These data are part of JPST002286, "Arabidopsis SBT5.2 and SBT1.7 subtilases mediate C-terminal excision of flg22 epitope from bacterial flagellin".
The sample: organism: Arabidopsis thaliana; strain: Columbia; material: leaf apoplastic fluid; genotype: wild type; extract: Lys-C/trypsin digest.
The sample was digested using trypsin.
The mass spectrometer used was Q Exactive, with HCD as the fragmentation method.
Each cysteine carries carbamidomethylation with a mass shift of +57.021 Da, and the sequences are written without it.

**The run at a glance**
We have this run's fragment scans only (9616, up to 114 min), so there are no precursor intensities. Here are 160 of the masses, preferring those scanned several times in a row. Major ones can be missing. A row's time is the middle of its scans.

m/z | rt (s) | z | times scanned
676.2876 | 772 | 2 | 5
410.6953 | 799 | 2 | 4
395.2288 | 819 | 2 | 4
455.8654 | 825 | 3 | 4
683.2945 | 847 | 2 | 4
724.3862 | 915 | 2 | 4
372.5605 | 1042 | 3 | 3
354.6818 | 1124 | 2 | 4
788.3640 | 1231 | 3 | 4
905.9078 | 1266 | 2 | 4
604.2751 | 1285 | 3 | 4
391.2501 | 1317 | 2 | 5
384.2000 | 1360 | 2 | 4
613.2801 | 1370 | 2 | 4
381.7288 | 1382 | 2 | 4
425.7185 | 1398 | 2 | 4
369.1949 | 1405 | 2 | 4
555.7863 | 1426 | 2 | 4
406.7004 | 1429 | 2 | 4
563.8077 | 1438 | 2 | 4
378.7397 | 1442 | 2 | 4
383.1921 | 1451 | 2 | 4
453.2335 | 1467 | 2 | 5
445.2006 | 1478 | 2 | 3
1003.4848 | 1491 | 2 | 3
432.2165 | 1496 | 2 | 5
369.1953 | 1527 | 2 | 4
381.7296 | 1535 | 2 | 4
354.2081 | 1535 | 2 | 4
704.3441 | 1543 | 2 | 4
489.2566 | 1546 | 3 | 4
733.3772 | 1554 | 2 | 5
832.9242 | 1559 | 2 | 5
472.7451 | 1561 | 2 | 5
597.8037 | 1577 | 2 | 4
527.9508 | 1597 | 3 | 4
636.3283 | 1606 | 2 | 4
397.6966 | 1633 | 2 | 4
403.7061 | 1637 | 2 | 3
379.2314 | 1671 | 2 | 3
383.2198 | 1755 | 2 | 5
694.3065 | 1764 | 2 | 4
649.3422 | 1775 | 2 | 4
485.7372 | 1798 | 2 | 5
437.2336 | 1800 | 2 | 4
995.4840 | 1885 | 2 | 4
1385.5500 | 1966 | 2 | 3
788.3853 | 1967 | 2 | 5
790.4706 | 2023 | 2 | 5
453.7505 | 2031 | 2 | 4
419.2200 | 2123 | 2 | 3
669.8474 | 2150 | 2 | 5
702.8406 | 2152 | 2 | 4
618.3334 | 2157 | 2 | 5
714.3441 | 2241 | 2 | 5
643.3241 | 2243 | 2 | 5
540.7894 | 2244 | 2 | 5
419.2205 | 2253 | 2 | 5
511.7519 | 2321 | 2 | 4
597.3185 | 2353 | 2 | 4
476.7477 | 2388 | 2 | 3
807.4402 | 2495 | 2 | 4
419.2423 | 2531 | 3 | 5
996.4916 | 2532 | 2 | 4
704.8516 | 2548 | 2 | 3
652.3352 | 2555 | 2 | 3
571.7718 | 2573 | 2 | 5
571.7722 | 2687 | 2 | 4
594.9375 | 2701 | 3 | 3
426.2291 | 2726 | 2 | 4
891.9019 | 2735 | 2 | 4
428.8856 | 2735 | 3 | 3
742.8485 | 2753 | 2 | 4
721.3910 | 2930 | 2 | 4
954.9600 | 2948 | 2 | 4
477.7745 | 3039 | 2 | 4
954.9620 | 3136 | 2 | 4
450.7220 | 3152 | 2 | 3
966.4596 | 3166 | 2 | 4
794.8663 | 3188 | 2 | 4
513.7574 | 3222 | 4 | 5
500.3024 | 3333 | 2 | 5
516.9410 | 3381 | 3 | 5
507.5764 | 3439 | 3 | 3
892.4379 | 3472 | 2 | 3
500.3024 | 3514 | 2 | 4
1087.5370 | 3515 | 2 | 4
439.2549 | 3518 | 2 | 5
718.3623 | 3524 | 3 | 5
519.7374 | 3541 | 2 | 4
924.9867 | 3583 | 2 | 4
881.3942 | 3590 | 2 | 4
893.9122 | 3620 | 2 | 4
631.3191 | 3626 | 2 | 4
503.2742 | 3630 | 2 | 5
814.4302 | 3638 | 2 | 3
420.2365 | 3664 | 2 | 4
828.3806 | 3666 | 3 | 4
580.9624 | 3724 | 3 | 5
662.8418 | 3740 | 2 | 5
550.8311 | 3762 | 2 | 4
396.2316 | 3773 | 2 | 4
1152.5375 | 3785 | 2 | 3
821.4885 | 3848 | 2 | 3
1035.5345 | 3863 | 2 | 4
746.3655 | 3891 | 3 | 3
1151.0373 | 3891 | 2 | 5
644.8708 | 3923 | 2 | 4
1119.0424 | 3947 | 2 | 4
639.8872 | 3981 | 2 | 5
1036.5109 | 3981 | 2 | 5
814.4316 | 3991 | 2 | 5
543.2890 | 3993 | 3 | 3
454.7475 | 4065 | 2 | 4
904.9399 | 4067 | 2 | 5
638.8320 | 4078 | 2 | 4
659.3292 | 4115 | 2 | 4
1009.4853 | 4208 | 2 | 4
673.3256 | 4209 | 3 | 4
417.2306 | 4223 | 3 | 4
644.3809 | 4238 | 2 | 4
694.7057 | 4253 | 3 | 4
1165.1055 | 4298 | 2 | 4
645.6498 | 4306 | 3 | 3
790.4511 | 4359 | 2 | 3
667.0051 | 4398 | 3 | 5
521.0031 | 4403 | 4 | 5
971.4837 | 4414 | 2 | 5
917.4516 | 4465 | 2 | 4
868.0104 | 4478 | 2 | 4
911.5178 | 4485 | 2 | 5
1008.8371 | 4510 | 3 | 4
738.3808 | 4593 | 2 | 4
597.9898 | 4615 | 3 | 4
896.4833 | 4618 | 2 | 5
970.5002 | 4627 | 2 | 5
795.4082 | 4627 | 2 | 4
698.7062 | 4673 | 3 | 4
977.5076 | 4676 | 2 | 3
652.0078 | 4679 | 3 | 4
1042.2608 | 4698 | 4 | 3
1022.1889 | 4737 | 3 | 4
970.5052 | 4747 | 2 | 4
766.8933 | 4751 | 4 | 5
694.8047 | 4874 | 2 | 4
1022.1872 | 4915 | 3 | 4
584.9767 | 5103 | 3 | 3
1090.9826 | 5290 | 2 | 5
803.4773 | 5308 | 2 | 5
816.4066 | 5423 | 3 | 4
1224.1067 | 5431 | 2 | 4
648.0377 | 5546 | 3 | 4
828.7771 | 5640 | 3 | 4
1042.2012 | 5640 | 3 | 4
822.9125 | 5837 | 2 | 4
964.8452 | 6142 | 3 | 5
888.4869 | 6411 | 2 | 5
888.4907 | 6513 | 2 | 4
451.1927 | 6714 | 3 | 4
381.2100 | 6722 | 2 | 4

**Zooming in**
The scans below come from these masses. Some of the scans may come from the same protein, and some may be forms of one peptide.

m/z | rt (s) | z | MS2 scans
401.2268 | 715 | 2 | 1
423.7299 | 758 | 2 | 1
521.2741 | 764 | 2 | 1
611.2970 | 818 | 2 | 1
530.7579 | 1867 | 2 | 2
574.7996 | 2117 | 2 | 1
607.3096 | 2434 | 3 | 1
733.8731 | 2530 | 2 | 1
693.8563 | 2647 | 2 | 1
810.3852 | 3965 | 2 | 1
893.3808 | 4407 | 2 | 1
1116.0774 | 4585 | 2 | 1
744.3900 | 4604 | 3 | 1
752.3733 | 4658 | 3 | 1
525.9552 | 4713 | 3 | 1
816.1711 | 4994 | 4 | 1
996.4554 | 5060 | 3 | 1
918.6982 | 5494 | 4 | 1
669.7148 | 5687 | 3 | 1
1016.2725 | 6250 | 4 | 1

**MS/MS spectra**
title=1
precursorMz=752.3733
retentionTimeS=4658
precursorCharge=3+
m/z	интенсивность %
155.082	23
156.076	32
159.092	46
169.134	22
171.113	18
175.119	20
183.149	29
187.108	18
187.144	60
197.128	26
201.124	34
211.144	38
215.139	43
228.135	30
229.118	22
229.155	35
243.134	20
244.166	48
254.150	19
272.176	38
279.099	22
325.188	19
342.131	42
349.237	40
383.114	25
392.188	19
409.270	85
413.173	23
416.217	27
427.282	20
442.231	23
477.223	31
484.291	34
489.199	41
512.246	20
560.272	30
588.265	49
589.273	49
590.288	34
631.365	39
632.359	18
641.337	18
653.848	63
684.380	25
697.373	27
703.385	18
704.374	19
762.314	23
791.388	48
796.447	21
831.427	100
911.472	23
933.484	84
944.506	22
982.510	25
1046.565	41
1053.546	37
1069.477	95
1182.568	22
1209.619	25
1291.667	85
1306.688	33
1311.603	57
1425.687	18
Putative IDs:
#1 RDVLFCYDLELPEDFVPK (0.90)
Protein: Nudix hydrolase 20, chloroplastic (NUDT20, Q8VXZ0, Arabidopsis thaliana)
Peak identities:
m/z 244.166: y2
m/z 342.131: internal PED
m/z 416.217: y7++
m/z 484.291: b4
m/z 489.199: internal PEDF
m/z 588.265: internal PEDFV
m/z 631.365: b5
m/z 791.388: b6
m/z 831.427: y7
m/z 944.506: y8
m/z 1069.477: b8
m/z 1182.568: b9
m/z 1311.603: b10
Likely interfering peptide: LNPLVSSLSLYDIANTPGVAADVGHINTR/4 at m/z 752.65, with y1 175.119, b2 228.135, b3 325.188, y6 697.373, y7 796.447, y8 911.472, y9 982.510, y10 1053.546, y13 1306.688

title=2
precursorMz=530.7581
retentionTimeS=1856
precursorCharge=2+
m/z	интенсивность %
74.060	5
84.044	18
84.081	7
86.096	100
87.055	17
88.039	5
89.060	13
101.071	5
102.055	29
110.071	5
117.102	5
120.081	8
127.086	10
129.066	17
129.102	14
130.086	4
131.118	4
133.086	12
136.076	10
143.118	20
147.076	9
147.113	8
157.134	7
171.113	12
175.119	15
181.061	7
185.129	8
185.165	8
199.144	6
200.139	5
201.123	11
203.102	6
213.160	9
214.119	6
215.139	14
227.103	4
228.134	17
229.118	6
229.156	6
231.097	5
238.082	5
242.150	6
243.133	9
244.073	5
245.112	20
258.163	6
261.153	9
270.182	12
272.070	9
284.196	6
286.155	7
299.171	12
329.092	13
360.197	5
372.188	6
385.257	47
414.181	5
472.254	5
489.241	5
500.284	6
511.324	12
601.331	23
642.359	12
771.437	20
Putative IDs:
#1 ECGITDPLR (0.99)
Protein: Phosphoenolpyruvate carboxylase 2 (PPC2, Q5GM68, Arabidopsis thaliana)
Peak identities:
m/z 74.060: immonium T
m/z 84.044: immonium E-H2O
m/z 86.096: immonium L/I
m/z 88.039: immonium D
m/z 102.055: a1
m/z 175.119: y1
m/z 272.070: b2-H2O
m/z 329.092: b3-H2O
m/z 385.257: y3
m/z 500.284: y4
m/z 601.331: y5
m/z 771.437: y7

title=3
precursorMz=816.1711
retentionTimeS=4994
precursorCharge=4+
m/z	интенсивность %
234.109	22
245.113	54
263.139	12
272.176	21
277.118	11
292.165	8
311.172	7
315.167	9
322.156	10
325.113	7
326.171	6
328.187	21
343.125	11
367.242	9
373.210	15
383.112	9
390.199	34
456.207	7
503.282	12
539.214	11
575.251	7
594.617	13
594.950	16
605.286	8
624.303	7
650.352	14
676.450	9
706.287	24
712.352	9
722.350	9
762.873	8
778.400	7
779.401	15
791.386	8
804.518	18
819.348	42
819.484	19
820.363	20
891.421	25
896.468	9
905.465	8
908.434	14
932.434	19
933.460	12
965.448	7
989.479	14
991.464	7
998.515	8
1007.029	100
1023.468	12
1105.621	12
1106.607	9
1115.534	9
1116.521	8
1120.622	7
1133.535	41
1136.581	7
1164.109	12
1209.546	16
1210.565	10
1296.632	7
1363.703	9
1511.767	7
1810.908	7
Putative IDs:
#1 KADEMMLIGSGIPIRPVIQWDEEFIGEGK as its M+3 isotope (0.99)
Protein: D-amino-acid transaminase, chloroplastic (DAAT, Q8L493, Arabidopsis thaliana)
Peak identities:
m/z 277.118: internal EF
m/z 315.167: b3
m/z 390.199: y4
m/z 503.282: y5
m/z 575.251: b5
m/z 650.352: y6
m/z 676.450: internal PIRPVI
m/z 706.287: b6
m/z 779.401: y7
m/z 908.434: y8
m/z 989.479: b9
m/z 998.515: y17-NH3++
m/z 1007.029: y17++
m/z 1023.468: y9
m/z 1115.534: b11-H2O
m/z 1133.535: b11
m/z 1164.109: y21++
m/z 1209.546: y10

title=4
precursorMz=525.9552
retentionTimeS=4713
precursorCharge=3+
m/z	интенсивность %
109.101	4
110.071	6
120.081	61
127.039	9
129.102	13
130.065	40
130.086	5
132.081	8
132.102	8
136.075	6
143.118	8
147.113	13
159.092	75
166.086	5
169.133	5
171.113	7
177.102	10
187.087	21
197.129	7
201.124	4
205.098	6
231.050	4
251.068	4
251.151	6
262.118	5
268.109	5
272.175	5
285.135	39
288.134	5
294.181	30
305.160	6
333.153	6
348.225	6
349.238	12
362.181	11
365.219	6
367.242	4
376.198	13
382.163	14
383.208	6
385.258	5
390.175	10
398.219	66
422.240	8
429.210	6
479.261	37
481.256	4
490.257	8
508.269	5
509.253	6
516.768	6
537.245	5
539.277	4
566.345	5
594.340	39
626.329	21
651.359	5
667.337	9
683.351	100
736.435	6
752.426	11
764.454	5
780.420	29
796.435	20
Putative IDs:
#1 FHLPVWLGFGGAFK (0.99)
Protein: Phosphoenolpyruvate carboxylase 2 (PPC2, Q5GM68, Arabidopsis thaliana)
Peak identities:
m/z 110.071: immonium H
m/z 120.081: immonium F
m/z 129.102: y1-H2O
m/z 130.086: y1-NH3
m/z 143.118: internal LG-CO
m/z 147.113: y1
m/z 159.092: immonium W
m/z 169.133: internal PV-CO
m/z 171.113: internal LG
m/z 177.102: internal GF-CO
m/z 197.129: internal PV
m/z 205.098: internal GF
m/z 251.151: internal HL
m/z 262.118: internal GFG
m/z 285.135: b2
m/z 294.181: y2
m/z 333.153: internal FGGA
m/z 365.219: y3
m/z 383.208: internal PVW
m/z 398.219: b3
m/z 422.240: y4
m/z 479.261: y5
m/z 566.345: a5
m/z 594.340: b5
m/z 626.329: y6
m/z 683.351: y7
m/z 752.426: a6
m/z 780.420: b6
m/z 796.435: y8

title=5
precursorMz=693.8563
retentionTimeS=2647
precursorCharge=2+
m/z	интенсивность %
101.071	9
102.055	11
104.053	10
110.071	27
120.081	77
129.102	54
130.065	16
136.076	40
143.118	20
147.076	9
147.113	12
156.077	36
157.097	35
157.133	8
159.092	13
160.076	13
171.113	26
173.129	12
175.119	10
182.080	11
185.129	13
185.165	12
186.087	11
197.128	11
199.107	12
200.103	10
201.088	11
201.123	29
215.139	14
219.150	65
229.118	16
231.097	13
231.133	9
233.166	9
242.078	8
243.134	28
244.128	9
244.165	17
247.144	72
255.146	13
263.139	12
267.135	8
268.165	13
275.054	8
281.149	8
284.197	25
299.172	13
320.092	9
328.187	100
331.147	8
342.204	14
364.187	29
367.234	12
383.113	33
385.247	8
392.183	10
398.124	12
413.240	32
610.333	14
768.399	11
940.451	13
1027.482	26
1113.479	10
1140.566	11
Putative IDs:
#1 VFLSGDSAGANIVH (0.99)
Protein: Probable carboxylesterase 12 (CXE12, Q9SMN0, Arabidopsis thaliana)
Peak identities:
m/z 110.071: immonium H
m/z 120.081: immonium F
m/z 156.077: y1
m/z 200.103: internal AGA
m/z 219.150: a2
m/z 247.144: b2
m/z 255.146: y2
m/z 299.172: internal ANI
m/z 610.333: y6
m/z 768.399: y8
m/z 940.451: y10
m/z 1027.482: y11
m/z 1140.566: y12

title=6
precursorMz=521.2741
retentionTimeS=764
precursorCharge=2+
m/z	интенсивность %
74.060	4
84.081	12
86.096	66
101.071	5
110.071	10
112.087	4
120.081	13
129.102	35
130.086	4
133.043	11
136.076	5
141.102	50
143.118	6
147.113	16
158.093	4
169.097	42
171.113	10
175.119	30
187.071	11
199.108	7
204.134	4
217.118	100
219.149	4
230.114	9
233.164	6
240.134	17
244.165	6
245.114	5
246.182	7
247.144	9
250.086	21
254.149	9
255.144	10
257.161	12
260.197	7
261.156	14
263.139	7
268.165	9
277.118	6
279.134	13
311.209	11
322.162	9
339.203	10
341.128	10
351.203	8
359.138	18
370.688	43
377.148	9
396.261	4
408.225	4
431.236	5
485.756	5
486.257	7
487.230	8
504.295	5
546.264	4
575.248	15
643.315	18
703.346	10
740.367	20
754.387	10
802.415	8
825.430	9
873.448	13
Putative IDs:
#1 APAVKPTCPT (0.99)
Protein: At2g45180 (At2g45180, Q42044, Arabidopsis thaliana)
Peak identities:
m/z 74.060: immonium T
m/z 84.081: immonium K-NH3
m/z 133.043: immonium C(cam)
m/z 141.102: a2
m/z 169.097: b2
m/z 199.108: y2-H2O
m/z 217.118: y2
m/z 240.134: b3
m/z 268.165: internal PAV
m/z 311.209: a4
m/z 339.203: b4
m/z 359.138: y3-H2O
m/z 377.148: y3
m/z 396.261: internal PAVK
m/z 485.756: y9++
m/z 487.230: internal KPTC
m/z 575.248: y5
m/z 703.346: y6
m/z 802.415: y7
m/z 825.430: b8
m/z 873.448: y8

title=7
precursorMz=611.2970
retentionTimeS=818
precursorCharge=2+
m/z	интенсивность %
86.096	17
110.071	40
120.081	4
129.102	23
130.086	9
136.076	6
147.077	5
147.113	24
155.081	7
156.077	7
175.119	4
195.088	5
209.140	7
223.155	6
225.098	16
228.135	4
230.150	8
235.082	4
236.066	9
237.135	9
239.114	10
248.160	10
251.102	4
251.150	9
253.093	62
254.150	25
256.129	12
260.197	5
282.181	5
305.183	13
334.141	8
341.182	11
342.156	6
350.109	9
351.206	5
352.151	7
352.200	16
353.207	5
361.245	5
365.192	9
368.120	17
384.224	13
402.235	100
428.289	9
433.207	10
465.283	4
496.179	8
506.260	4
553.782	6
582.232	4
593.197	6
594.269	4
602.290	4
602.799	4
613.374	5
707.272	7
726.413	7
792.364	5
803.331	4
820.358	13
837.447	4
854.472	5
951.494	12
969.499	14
Putative IDs:
#1 DHDQNPLPGTK (0.99)
Protein: Probable inactive purple acid phosphatase 2 (PAP2, Q9LMG7, Arabidopsis thaliana)
Peak identities:
m/z 86.096: immonium L/I
m/z 110.071: immonium H
m/z 129.102: y1-H2O
m/z 130.086: y1-NH3
m/z 147.113: y1
m/z 155.081: internal PG
m/z 225.098: a2
m/z 230.150: y2-H2O
m/z 235.082: b2-H2O
m/z 248.160: y2
m/z 253.093: b2
m/z 256.129: internal PGT
m/z 305.183: y3
m/z 350.109: b3-H2O
m/z 368.120: b3
m/z 384.224: y4-H2O
m/z 402.235: y4
m/z 496.179: b4
m/z 553.782: y10++
m/z 593.197: b5-NH3
m/z 602.290: precursor-H2O++
m/z 707.272: b6
m/z 726.413: y7
m/z 792.364: a7
m/z 803.331: b7-NH3
m/z 820.358: b7
m/z 837.447: y8-NH3
m/z 854.472: y8
m/z 951.494: y9-H2O
m/z 969.499: y9

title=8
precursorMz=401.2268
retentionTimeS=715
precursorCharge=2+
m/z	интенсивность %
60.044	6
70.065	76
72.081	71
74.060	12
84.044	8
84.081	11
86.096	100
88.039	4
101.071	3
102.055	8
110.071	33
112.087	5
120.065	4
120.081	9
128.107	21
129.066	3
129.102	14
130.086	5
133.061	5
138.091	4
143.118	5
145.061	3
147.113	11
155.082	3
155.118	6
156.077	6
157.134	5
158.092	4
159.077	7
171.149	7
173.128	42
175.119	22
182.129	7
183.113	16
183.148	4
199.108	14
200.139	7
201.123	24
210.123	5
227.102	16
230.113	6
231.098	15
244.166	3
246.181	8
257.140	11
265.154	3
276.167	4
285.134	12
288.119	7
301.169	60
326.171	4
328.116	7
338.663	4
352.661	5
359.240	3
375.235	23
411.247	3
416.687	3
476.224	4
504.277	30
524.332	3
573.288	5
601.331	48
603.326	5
Putative IDs:
#1 VTPEVTR (0.98)
Protein: Phosphoenolpyruvate carboxylase 2 (PPC2, Q5GM68, Arabidopsis thaliana) (or a close relative)
Peak identities:
m/z 70.065: immonium P
m/z 72.081: immonium V
m/z 74.060: immonium T
m/z 84.044: immonium E-H2O
m/z 102.055: immonium E
m/z 112.087: immonium R-NH3
m/z 158.092: y1-NH3
m/z 173.128: a2
m/z 175.119: y1
m/z 183.113: b2-H2O
m/z 199.108: internal TP
m/z 201.123: b2
m/z 227.102: internal PE
m/z 276.167: y2
m/z 301.169: y5++
m/z 326.171: internal PEV
m/z 375.235: y3
m/z 504.277: y4
m/z 601.331: y5

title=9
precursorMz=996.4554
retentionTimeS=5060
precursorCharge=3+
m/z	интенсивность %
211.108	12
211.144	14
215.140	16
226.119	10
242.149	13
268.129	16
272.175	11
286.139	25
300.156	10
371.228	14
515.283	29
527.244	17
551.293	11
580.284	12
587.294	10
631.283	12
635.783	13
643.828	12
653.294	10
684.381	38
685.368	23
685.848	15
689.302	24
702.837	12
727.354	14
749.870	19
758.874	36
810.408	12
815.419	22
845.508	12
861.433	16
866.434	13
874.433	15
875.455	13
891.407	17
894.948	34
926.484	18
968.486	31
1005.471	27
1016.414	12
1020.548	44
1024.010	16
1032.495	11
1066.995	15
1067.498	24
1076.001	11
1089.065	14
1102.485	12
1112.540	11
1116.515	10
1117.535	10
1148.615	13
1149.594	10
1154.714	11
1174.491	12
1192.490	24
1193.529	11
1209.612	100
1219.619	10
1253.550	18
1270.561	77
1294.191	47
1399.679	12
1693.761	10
Putative IDs:
#1 TICWDTNTAEIVAELPAGNNWNFDVH (0.60)
Protein: Protein transport protein SEC31 homolog B (SEC31B, Q8L611, Arabidopsis thaliana), if the peptide is right
Peak identities:
m/z 215.140: b2
m/z 631.283: y5
m/z 635.783: y11++
m/z 1102.485: y9
m/z 1174.491: b10-H2O
m/z 1192.490: b10
m/z 1253.550: y11-NH3
m/z 1270.561: y11

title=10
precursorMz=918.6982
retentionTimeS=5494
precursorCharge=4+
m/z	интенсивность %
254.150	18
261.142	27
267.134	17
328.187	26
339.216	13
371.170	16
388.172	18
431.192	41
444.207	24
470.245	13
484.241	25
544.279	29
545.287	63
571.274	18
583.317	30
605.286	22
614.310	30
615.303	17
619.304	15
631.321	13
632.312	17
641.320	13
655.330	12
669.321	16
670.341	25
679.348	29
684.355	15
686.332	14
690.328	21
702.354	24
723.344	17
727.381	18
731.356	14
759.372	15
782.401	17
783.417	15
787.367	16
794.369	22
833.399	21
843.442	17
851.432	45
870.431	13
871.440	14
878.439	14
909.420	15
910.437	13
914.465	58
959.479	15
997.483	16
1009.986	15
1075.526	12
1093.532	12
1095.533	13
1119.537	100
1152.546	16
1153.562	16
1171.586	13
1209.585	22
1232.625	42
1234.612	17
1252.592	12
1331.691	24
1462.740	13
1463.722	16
Putative IDs:
#1 GGQQFLAMYSSVVDGITTDPAAMVLPLDDHMVHR (0.90)
Protein: D-amino-acid transaminase, chloroplastic (DAAT, Q8L493, Arabidopsis thaliana)
Peak identities:
m/z 371.170: b4
m/z 470.245: internal PAAMV
m/z 631.321: b6
m/z 679.348: y5
m/z 684.355: b7-H2O
m/z 702.354: b7
m/z 723.344: y12-NH3++
m/z 794.369: y6
m/z 833.399: b8
m/z 851.432: y15++
m/z 959.479: y17++
m/z 1009.986: y18++
m/z 1119.537: y9
m/z 1152.546: y21++
m/z 1232.625: y10
m/z 1331.691: y11
m/z 1462.740: y12

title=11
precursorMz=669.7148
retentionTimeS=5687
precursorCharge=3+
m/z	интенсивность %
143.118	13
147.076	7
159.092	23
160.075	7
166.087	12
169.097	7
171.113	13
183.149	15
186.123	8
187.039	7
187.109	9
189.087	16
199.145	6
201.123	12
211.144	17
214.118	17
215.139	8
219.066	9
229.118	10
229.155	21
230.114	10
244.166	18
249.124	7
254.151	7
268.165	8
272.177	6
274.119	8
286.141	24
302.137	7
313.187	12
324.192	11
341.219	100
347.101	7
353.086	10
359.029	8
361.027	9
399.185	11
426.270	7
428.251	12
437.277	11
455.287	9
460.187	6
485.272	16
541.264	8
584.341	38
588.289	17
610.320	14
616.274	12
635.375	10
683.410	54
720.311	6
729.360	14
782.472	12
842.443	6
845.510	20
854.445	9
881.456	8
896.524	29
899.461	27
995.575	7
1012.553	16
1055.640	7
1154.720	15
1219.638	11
Putative IDs:
#1 LGVCADLLGLVNVVVGSPPK (0.99)
Protein: At2g45180 (At2g45180, Q42044, Arabidopsis thaliana)
Peak identities:
m/z 143.118: a2
m/z 171.113: b2
m/z 186.123: internal VN-CO
m/z 199.145: internal VV
m/z 201.123: internal DL-CO
m/z 214.118: internal VN
m/z 229.118: internal DL
m/z 244.166: y2
m/z 313.187: internal VNV
m/z 324.192: y3-NH3
m/z 341.219: y3
m/z 347.101: internal CAD
m/z 426.270: internal LVNV
m/z 428.251: y4
m/z 460.187: internal CADL
m/z 485.272: y5
m/z 584.341: y6
m/z 616.274: b6
m/z 683.410: y7
m/z 729.360: b7
m/z 782.472: y8
m/z 842.443: b8
m/z 881.456: b9-H2O
m/z 896.524: y9
m/z 899.461: b9
m/z 1012.553: b10

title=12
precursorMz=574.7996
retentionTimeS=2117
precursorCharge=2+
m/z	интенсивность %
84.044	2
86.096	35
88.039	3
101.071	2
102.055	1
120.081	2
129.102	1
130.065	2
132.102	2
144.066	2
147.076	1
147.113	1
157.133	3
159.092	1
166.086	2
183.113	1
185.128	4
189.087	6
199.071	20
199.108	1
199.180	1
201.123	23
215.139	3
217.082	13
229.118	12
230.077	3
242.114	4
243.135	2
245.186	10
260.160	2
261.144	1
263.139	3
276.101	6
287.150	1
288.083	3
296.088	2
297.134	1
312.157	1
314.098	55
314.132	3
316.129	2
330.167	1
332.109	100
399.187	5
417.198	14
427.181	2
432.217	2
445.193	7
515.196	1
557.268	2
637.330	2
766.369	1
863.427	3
Putative IDs:
#1 LATPELEYGR (0.90)
Protein: Phosphoenolpyruvate carboxylase 2 (PPC2, Q5GM68, Arabidopsis thaliana) (or a close relative)
Peak identities:
m/z 84.044: immonium E-H2O
m/z 86.096: immonium L/I
m/z 102.055: immonium E
m/z 157.133: a2
m/z 185.128: b2
m/z 432.217: y7++
m/z 637.330: y5
m/z 766.369: y6
m/z 863.427: y7

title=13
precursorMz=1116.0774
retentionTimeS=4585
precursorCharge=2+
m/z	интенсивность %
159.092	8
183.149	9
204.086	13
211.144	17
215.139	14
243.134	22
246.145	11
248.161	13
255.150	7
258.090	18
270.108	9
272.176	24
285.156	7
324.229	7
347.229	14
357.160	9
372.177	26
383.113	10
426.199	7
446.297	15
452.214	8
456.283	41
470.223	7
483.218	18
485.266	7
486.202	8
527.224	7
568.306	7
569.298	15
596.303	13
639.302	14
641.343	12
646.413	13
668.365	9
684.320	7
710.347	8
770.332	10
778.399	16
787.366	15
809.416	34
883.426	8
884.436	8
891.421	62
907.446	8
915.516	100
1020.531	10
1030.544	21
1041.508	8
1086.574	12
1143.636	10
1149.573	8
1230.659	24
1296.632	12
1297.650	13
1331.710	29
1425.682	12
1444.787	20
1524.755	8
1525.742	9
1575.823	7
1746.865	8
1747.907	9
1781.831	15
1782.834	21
Putative IDs:
#1 LEELGNMLTSLDPGDSIVVTK (0.99)
Protein: Phosphoenolpyruvate carboxylase 2 (PPC2, Q5GM68, Arabidopsis thaliana)
Peak identities:
m/z 215.139: a2
m/z 243.134: b2
m/z 248.161: y2
m/z 270.108: internal DPG
m/z 285.156: internal LGN
m/z 347.229: y3
m/z 372.177: b3
m/z 446.297: y4
m/z 470.223: internal PGDSI
m/z 485.266: b4
m/z 639.302: b6-NH3
m/z 646.413: y6
m/z 770.332: b7-NH3
m/z 787.366: b7
m/z 883.426: b8-NH3
m/z 884.436: b8-NH3 13C
m/z 915.516: y9
m/z 1030.544: y10
m/z 1143.636: y11
m/z 1230.659: y12
m/z 1331.710: y13
m/z 1444.787: y14
m/z 1575.823: y15

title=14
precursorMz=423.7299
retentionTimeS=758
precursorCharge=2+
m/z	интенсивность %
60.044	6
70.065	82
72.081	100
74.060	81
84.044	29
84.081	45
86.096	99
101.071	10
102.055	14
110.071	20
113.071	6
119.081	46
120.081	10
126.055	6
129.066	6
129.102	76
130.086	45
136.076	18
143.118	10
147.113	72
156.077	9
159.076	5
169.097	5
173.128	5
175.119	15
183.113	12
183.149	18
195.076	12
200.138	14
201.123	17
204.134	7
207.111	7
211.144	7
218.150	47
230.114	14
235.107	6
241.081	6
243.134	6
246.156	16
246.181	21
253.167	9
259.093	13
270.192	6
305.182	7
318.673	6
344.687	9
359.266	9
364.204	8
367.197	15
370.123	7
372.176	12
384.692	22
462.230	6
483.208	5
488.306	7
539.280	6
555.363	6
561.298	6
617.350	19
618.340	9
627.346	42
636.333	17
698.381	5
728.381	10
Putative IDs:
#1 TQEELVK (0.90)
Protein: Phosphoenolpyruvate carboxylase 2 (PPC2, Q5GM68, Arabidopsis thaliana)
Peak identities:
m/z 72.081: immonium V
m/z 74.060: a1
m/z 84.044: immonium E-H2O
m/z 84.081: immonium K-NH3
m/z 86.096: immonium L/I
m/z 101.071: immonium Q
m/z 102.055: immonium E
m/z 129.102: y1-H2O
m/z 130.086: y1-NH3
m/z 147.113: y1
m/z 230.114: b2
m/z 246.181: y2
m/z 359.266: y3
m/z 364.204: y6-H2O++
m/z 372.176: internal EEL
m/z 488.306: y4
m/z 617.350: y5
m/z 728.381: y6-NH3

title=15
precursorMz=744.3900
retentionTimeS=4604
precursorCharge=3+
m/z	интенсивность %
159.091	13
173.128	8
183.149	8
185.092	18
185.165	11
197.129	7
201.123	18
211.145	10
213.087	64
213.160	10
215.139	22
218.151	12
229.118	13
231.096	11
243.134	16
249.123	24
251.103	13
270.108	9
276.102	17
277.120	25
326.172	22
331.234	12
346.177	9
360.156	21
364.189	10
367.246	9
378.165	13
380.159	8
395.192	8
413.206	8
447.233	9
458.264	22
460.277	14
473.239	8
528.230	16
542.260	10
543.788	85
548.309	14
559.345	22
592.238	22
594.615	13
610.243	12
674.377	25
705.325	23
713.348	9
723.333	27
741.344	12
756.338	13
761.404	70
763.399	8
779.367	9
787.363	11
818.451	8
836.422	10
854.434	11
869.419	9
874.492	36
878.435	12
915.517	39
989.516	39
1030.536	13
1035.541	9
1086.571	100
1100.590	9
The same neutral mass as scan 13, at another charge and at about the same time. The peaks in common include scan 13's b2, b7, y9 and y10.
Putative IDs:
#1 LEELGNMLTSLDPGDSIVVTK (0.90)
Protein: Phosphoenolpyruvate carboxylase 2 (PPC2, Q5GM68, Arabidopsis thaliana)
Peak identities:
m/z 215.139: a2
m/z 243.134: b2
m/z 458.264: y9++
m/z 787.363: b7
m/z 818.451: y8
m/z 836.422: y16-H2O++
m/z 915.517: y9
m/z 1030.536: y10

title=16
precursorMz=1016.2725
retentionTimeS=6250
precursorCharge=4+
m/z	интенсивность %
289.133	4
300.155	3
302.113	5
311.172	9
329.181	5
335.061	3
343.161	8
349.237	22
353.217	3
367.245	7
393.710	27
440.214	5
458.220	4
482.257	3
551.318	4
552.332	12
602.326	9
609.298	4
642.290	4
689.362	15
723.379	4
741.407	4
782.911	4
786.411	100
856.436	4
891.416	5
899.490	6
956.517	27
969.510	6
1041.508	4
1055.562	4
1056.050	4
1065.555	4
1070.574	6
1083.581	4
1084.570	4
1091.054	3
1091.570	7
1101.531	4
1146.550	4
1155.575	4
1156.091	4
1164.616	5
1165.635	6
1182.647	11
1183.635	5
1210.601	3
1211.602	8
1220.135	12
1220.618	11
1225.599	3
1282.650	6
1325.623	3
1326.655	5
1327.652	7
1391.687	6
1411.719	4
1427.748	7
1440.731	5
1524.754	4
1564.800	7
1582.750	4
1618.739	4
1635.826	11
Putative IDs:
#1 GAISLEGLDLNVVENVEEADFVLAHGTEALGLPSGSVSPR (0.98)
Protein: Uncharacterized protein At5g10460 (At5g10460, Q8RXZ5, Arabidopsis thaliana)
Peak identities:
m/z 300.155: internal LEG
m/z 311.172: b4-H2O
m/z 329.181: b4
m/z 343.161: internal DLN
m/z 393.710: y8++
m/z 602.326: y6
m/z 689.362: y7
m/z 741.407: b8
m/z 782.911: y16++
m/z 786.411: y8
m/z 856.436: b9
m/z 899.490: y9
m/z 956.517: y10
m/z 969.510: b10
m/z 1055.562: y21++
m/z 1065.555: b11-H2O
m/z 1083.581: b11
m/z 1091.054: y22++
m/z 1155.575: y23++
m/z 1164.616: y34+++
m/z 1182.647: b12
m/z 1211.602: y24-NH3++
m/z 1220.135: y24++
m/z 1326.655: y26++
m/z 1427.748: y15
m/z 1440.731: y28++
m/z 1564.800: y16
m/z 1635.826: y17

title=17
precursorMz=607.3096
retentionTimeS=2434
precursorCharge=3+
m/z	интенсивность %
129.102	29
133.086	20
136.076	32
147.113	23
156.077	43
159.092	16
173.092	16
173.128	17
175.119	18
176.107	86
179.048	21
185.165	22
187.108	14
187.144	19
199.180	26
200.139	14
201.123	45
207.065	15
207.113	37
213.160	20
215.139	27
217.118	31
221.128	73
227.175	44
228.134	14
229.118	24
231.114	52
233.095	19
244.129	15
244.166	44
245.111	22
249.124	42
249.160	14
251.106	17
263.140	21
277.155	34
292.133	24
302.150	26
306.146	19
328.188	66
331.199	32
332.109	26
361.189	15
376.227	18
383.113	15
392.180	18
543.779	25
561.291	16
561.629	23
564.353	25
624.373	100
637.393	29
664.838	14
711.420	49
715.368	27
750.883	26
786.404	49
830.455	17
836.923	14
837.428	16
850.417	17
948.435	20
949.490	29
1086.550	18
Putative IDs:
#1 FTAATLEHGMHPPVSPK (0.99)
Protein: Phosphoenolpyruvate carboxylase 2 (PPC2, Q5GM68, Arabidopsis thaliana) (or a close relative)
Peak identities:
m/z 129.102: y1-H2O
m/z 147.113: y1
m/z 221.128: a2
m/z 231.114: b2-H2O
m/z 244.129: internal TAA
m/z 244.166: y2
m/z 249.124: b2
m/z 302.150: b3-H2O
m/z 331.199: y3
m/z 543.779: y10++
m/z 624.373: y6
m/z 664.838: y12++
m/z 715.368: y13++
m/z 750.883: y14++
m/z 786.404: y15++
m/z 836.923: y16++
m/z 837.428: y16++ 13C
m/z 949.490: y9
m/z 1086.550: y10

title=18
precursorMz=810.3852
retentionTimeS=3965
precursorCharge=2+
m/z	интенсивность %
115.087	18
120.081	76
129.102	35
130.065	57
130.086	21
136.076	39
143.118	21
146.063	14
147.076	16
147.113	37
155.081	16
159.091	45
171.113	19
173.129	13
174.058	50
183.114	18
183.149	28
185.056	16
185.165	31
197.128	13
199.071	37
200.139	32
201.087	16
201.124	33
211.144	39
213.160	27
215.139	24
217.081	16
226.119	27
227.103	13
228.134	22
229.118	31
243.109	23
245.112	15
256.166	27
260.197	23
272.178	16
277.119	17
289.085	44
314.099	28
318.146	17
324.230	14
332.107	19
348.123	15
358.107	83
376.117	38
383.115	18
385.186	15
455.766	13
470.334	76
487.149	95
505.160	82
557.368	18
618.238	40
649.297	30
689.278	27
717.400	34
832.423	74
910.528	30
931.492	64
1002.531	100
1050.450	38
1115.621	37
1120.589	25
Putative IDs:
#1 [+42.0106]-MDSEIAVDCSPLLK (0.99)
Protein: Probable carboxylesterase 12 (CXE12, Q9SMN0, Arabidopsis thaliana)
Peak identities:
m/z 129.102: y1-H2O
m/z 130.086: y1-NH3
m/z 143.118: internal AV-CO
m/z 146.063: a1
m/z 147.113: y1
m/z 171.113: internal AV
m/z 174.058: b1
m/z 183.149: internal PL-CO
m/z 199.071: internal SE-H2O
m/z 211.144: internal PL
m/z 217.081: internal SE
m/z 260.197: y2
m/z 289.085: b2
m/z 314.099: internal DSE-H2O
m/z 324.230: internal PLL
m/z 332.107: internal DSE
m/z 348.123: a3
m/z 358.107: b3-H2O
m/z 376.117: b3
m/z 470.334: y4
m/z 487.149: b4-H2O
m/z 505.160: b4
m/z 557.368: y5
m/z 618.238: b5
m/z 689.278: b6
m/z 717.400: y6
m/z 832.423: y7
m/z 931.492: y8
m/z 1002.531: y9
m/z 1115.621: y10

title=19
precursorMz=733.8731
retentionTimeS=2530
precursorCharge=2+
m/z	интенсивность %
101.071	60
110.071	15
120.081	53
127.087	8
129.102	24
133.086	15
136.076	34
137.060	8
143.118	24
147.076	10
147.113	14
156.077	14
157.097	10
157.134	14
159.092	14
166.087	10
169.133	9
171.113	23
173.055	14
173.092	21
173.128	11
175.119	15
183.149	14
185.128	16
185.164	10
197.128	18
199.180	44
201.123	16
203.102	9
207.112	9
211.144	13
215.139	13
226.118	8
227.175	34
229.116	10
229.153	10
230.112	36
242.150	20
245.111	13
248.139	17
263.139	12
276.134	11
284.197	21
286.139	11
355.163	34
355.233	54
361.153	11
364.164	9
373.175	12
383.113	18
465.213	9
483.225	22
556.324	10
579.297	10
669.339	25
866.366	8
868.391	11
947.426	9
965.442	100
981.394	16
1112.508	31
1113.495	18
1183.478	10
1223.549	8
Putative IDs:
#1 LLQFPSSDETTTK (0.99)
Protein: 5-oxoprolinase 1 (OXP1, Q9FIZ7, Arabidopsis thaliana)
Peak identities:
m/z 101.071: immonium Q
m/z 120.081: immonium F
m/z 129.102: y1-H2O
m/z 147.113: y1
m/z 199.180: a2
m/z 227.175: b2
m/z 355.233: b3
m/z 483.225: y9++
m/z 579.297: y5
m/z 868.391: y8
m/z 947.426: y9-H2O
m/z 965.442: y9
m/z 1112.508: y10
m/z 1223.549: y11-NH3

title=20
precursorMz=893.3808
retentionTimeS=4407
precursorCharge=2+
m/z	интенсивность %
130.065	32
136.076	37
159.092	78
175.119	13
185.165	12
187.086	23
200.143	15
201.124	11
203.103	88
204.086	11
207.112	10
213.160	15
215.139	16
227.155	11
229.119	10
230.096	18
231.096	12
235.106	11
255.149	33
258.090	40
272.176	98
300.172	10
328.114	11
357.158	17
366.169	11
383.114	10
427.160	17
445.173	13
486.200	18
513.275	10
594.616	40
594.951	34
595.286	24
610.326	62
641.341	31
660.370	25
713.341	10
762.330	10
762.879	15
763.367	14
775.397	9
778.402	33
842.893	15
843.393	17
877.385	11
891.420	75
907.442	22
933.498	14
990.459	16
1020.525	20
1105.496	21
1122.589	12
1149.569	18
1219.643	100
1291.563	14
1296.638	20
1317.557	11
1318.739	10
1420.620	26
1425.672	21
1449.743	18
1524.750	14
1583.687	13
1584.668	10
Putative IDs: no confident match
Part of the spectrum fits: EEWISNTVTAVMVPPHIDGSEIVR/3 at m/z 893.78, with y1 175.119, b3 445.173, y6 660.370, y7 775.397, y10 1122.589, y11 1219.643, y13 1449.743

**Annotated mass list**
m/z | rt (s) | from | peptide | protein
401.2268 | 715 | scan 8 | VTPEVTR | PPC2 (or a close relative)
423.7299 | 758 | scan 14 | TQEELVK | PPC2
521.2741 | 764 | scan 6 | APAVKPTCPT | At2g45180 (Q42044)
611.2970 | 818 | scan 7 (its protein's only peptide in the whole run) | DHDQNPLPGTK | PAP2 (rests on one peptide)
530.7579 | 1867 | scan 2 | ECGITDPLR | PPC2
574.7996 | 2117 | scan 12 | LATPELEYGR | PPC2 (or a close relative)
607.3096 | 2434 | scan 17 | FTAATLEHGMHPPVSPK | PPC2 (or a close relative)
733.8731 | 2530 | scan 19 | LLQFPSSDETTTK | OXP1
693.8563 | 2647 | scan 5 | VFLSGDSAGANIVH | CXE12
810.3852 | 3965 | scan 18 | [+42.0106]-MDSEIAVDCSPLLK | CXE12
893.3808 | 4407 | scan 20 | unassigned | -
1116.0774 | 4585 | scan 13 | LEELGNMLTSLDPGDSIVVTK | PPC2
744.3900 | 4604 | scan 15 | LEELGNMLTSLDPGDSIVVTK | PPC2
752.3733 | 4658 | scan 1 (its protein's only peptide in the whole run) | RDVLFCYDLELPEDFVPK | NUDT20 (rests on one peptide)
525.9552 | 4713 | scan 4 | FHLPVWLGFGGAFK | PPC2
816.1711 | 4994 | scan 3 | KADEMMLIGSGIPIRPVIQWDEEFIGEGK as its M+3 isotope | DAAT
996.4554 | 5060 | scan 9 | TICWDTNTAEIVAELPAGNNWNFDVH (uncertain) | SEC31B, if the peptide is right
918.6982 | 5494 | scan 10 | GGQQFLAMYSSVVDGITTDPAAMVLPLDDHMVHR | DAAT
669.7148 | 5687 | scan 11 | LGVCADLLGLVNVVVGSPPK | At2g45180 (Q42044)
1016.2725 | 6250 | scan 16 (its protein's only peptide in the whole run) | GAISLEGLDLNVVENVEEADFVLAHGTEALGLPSGSVSPR | Uncharacterized protein At5g10460 (Q8RXZ5) (rests on one peptide)

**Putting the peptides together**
- Scans 2, 4, 8, 12, 13, 14, 15 and 17: 7 peptides of Phosphoenolpyruvate carboxylase 2 (PPC2, Q5GM68, Arabidopsis thaliana). These scans cover residues 76-96, 294-300, 545-553, 613-619, 687-703, 737-746 and 779-792 of its 963 residues. 3 of the peptides could also come from a close relative.
- Scans 3 and 10: 2 peptides of D-amino-acid transaminase, chloroplastic (DAAT, Q8L493, Arabidopsis thaliana). These scans cover residues 71-104 and 316-344 of its 373 residues.
- Scans 5 and 18: 2 peptides of Probable carboxylesterase 12 (CXE12, Q9SMN0, Arabidopsis thaliana). These scans cover residues 1-14 and 156-169 of its 324 residues.
- Scans 6 and 11: 2 peptides of At2g45180 (At2g45180, Q42044, Arabidopsis thaliana). These scans cover residues 45-54 and 59-78 of its 134 residues.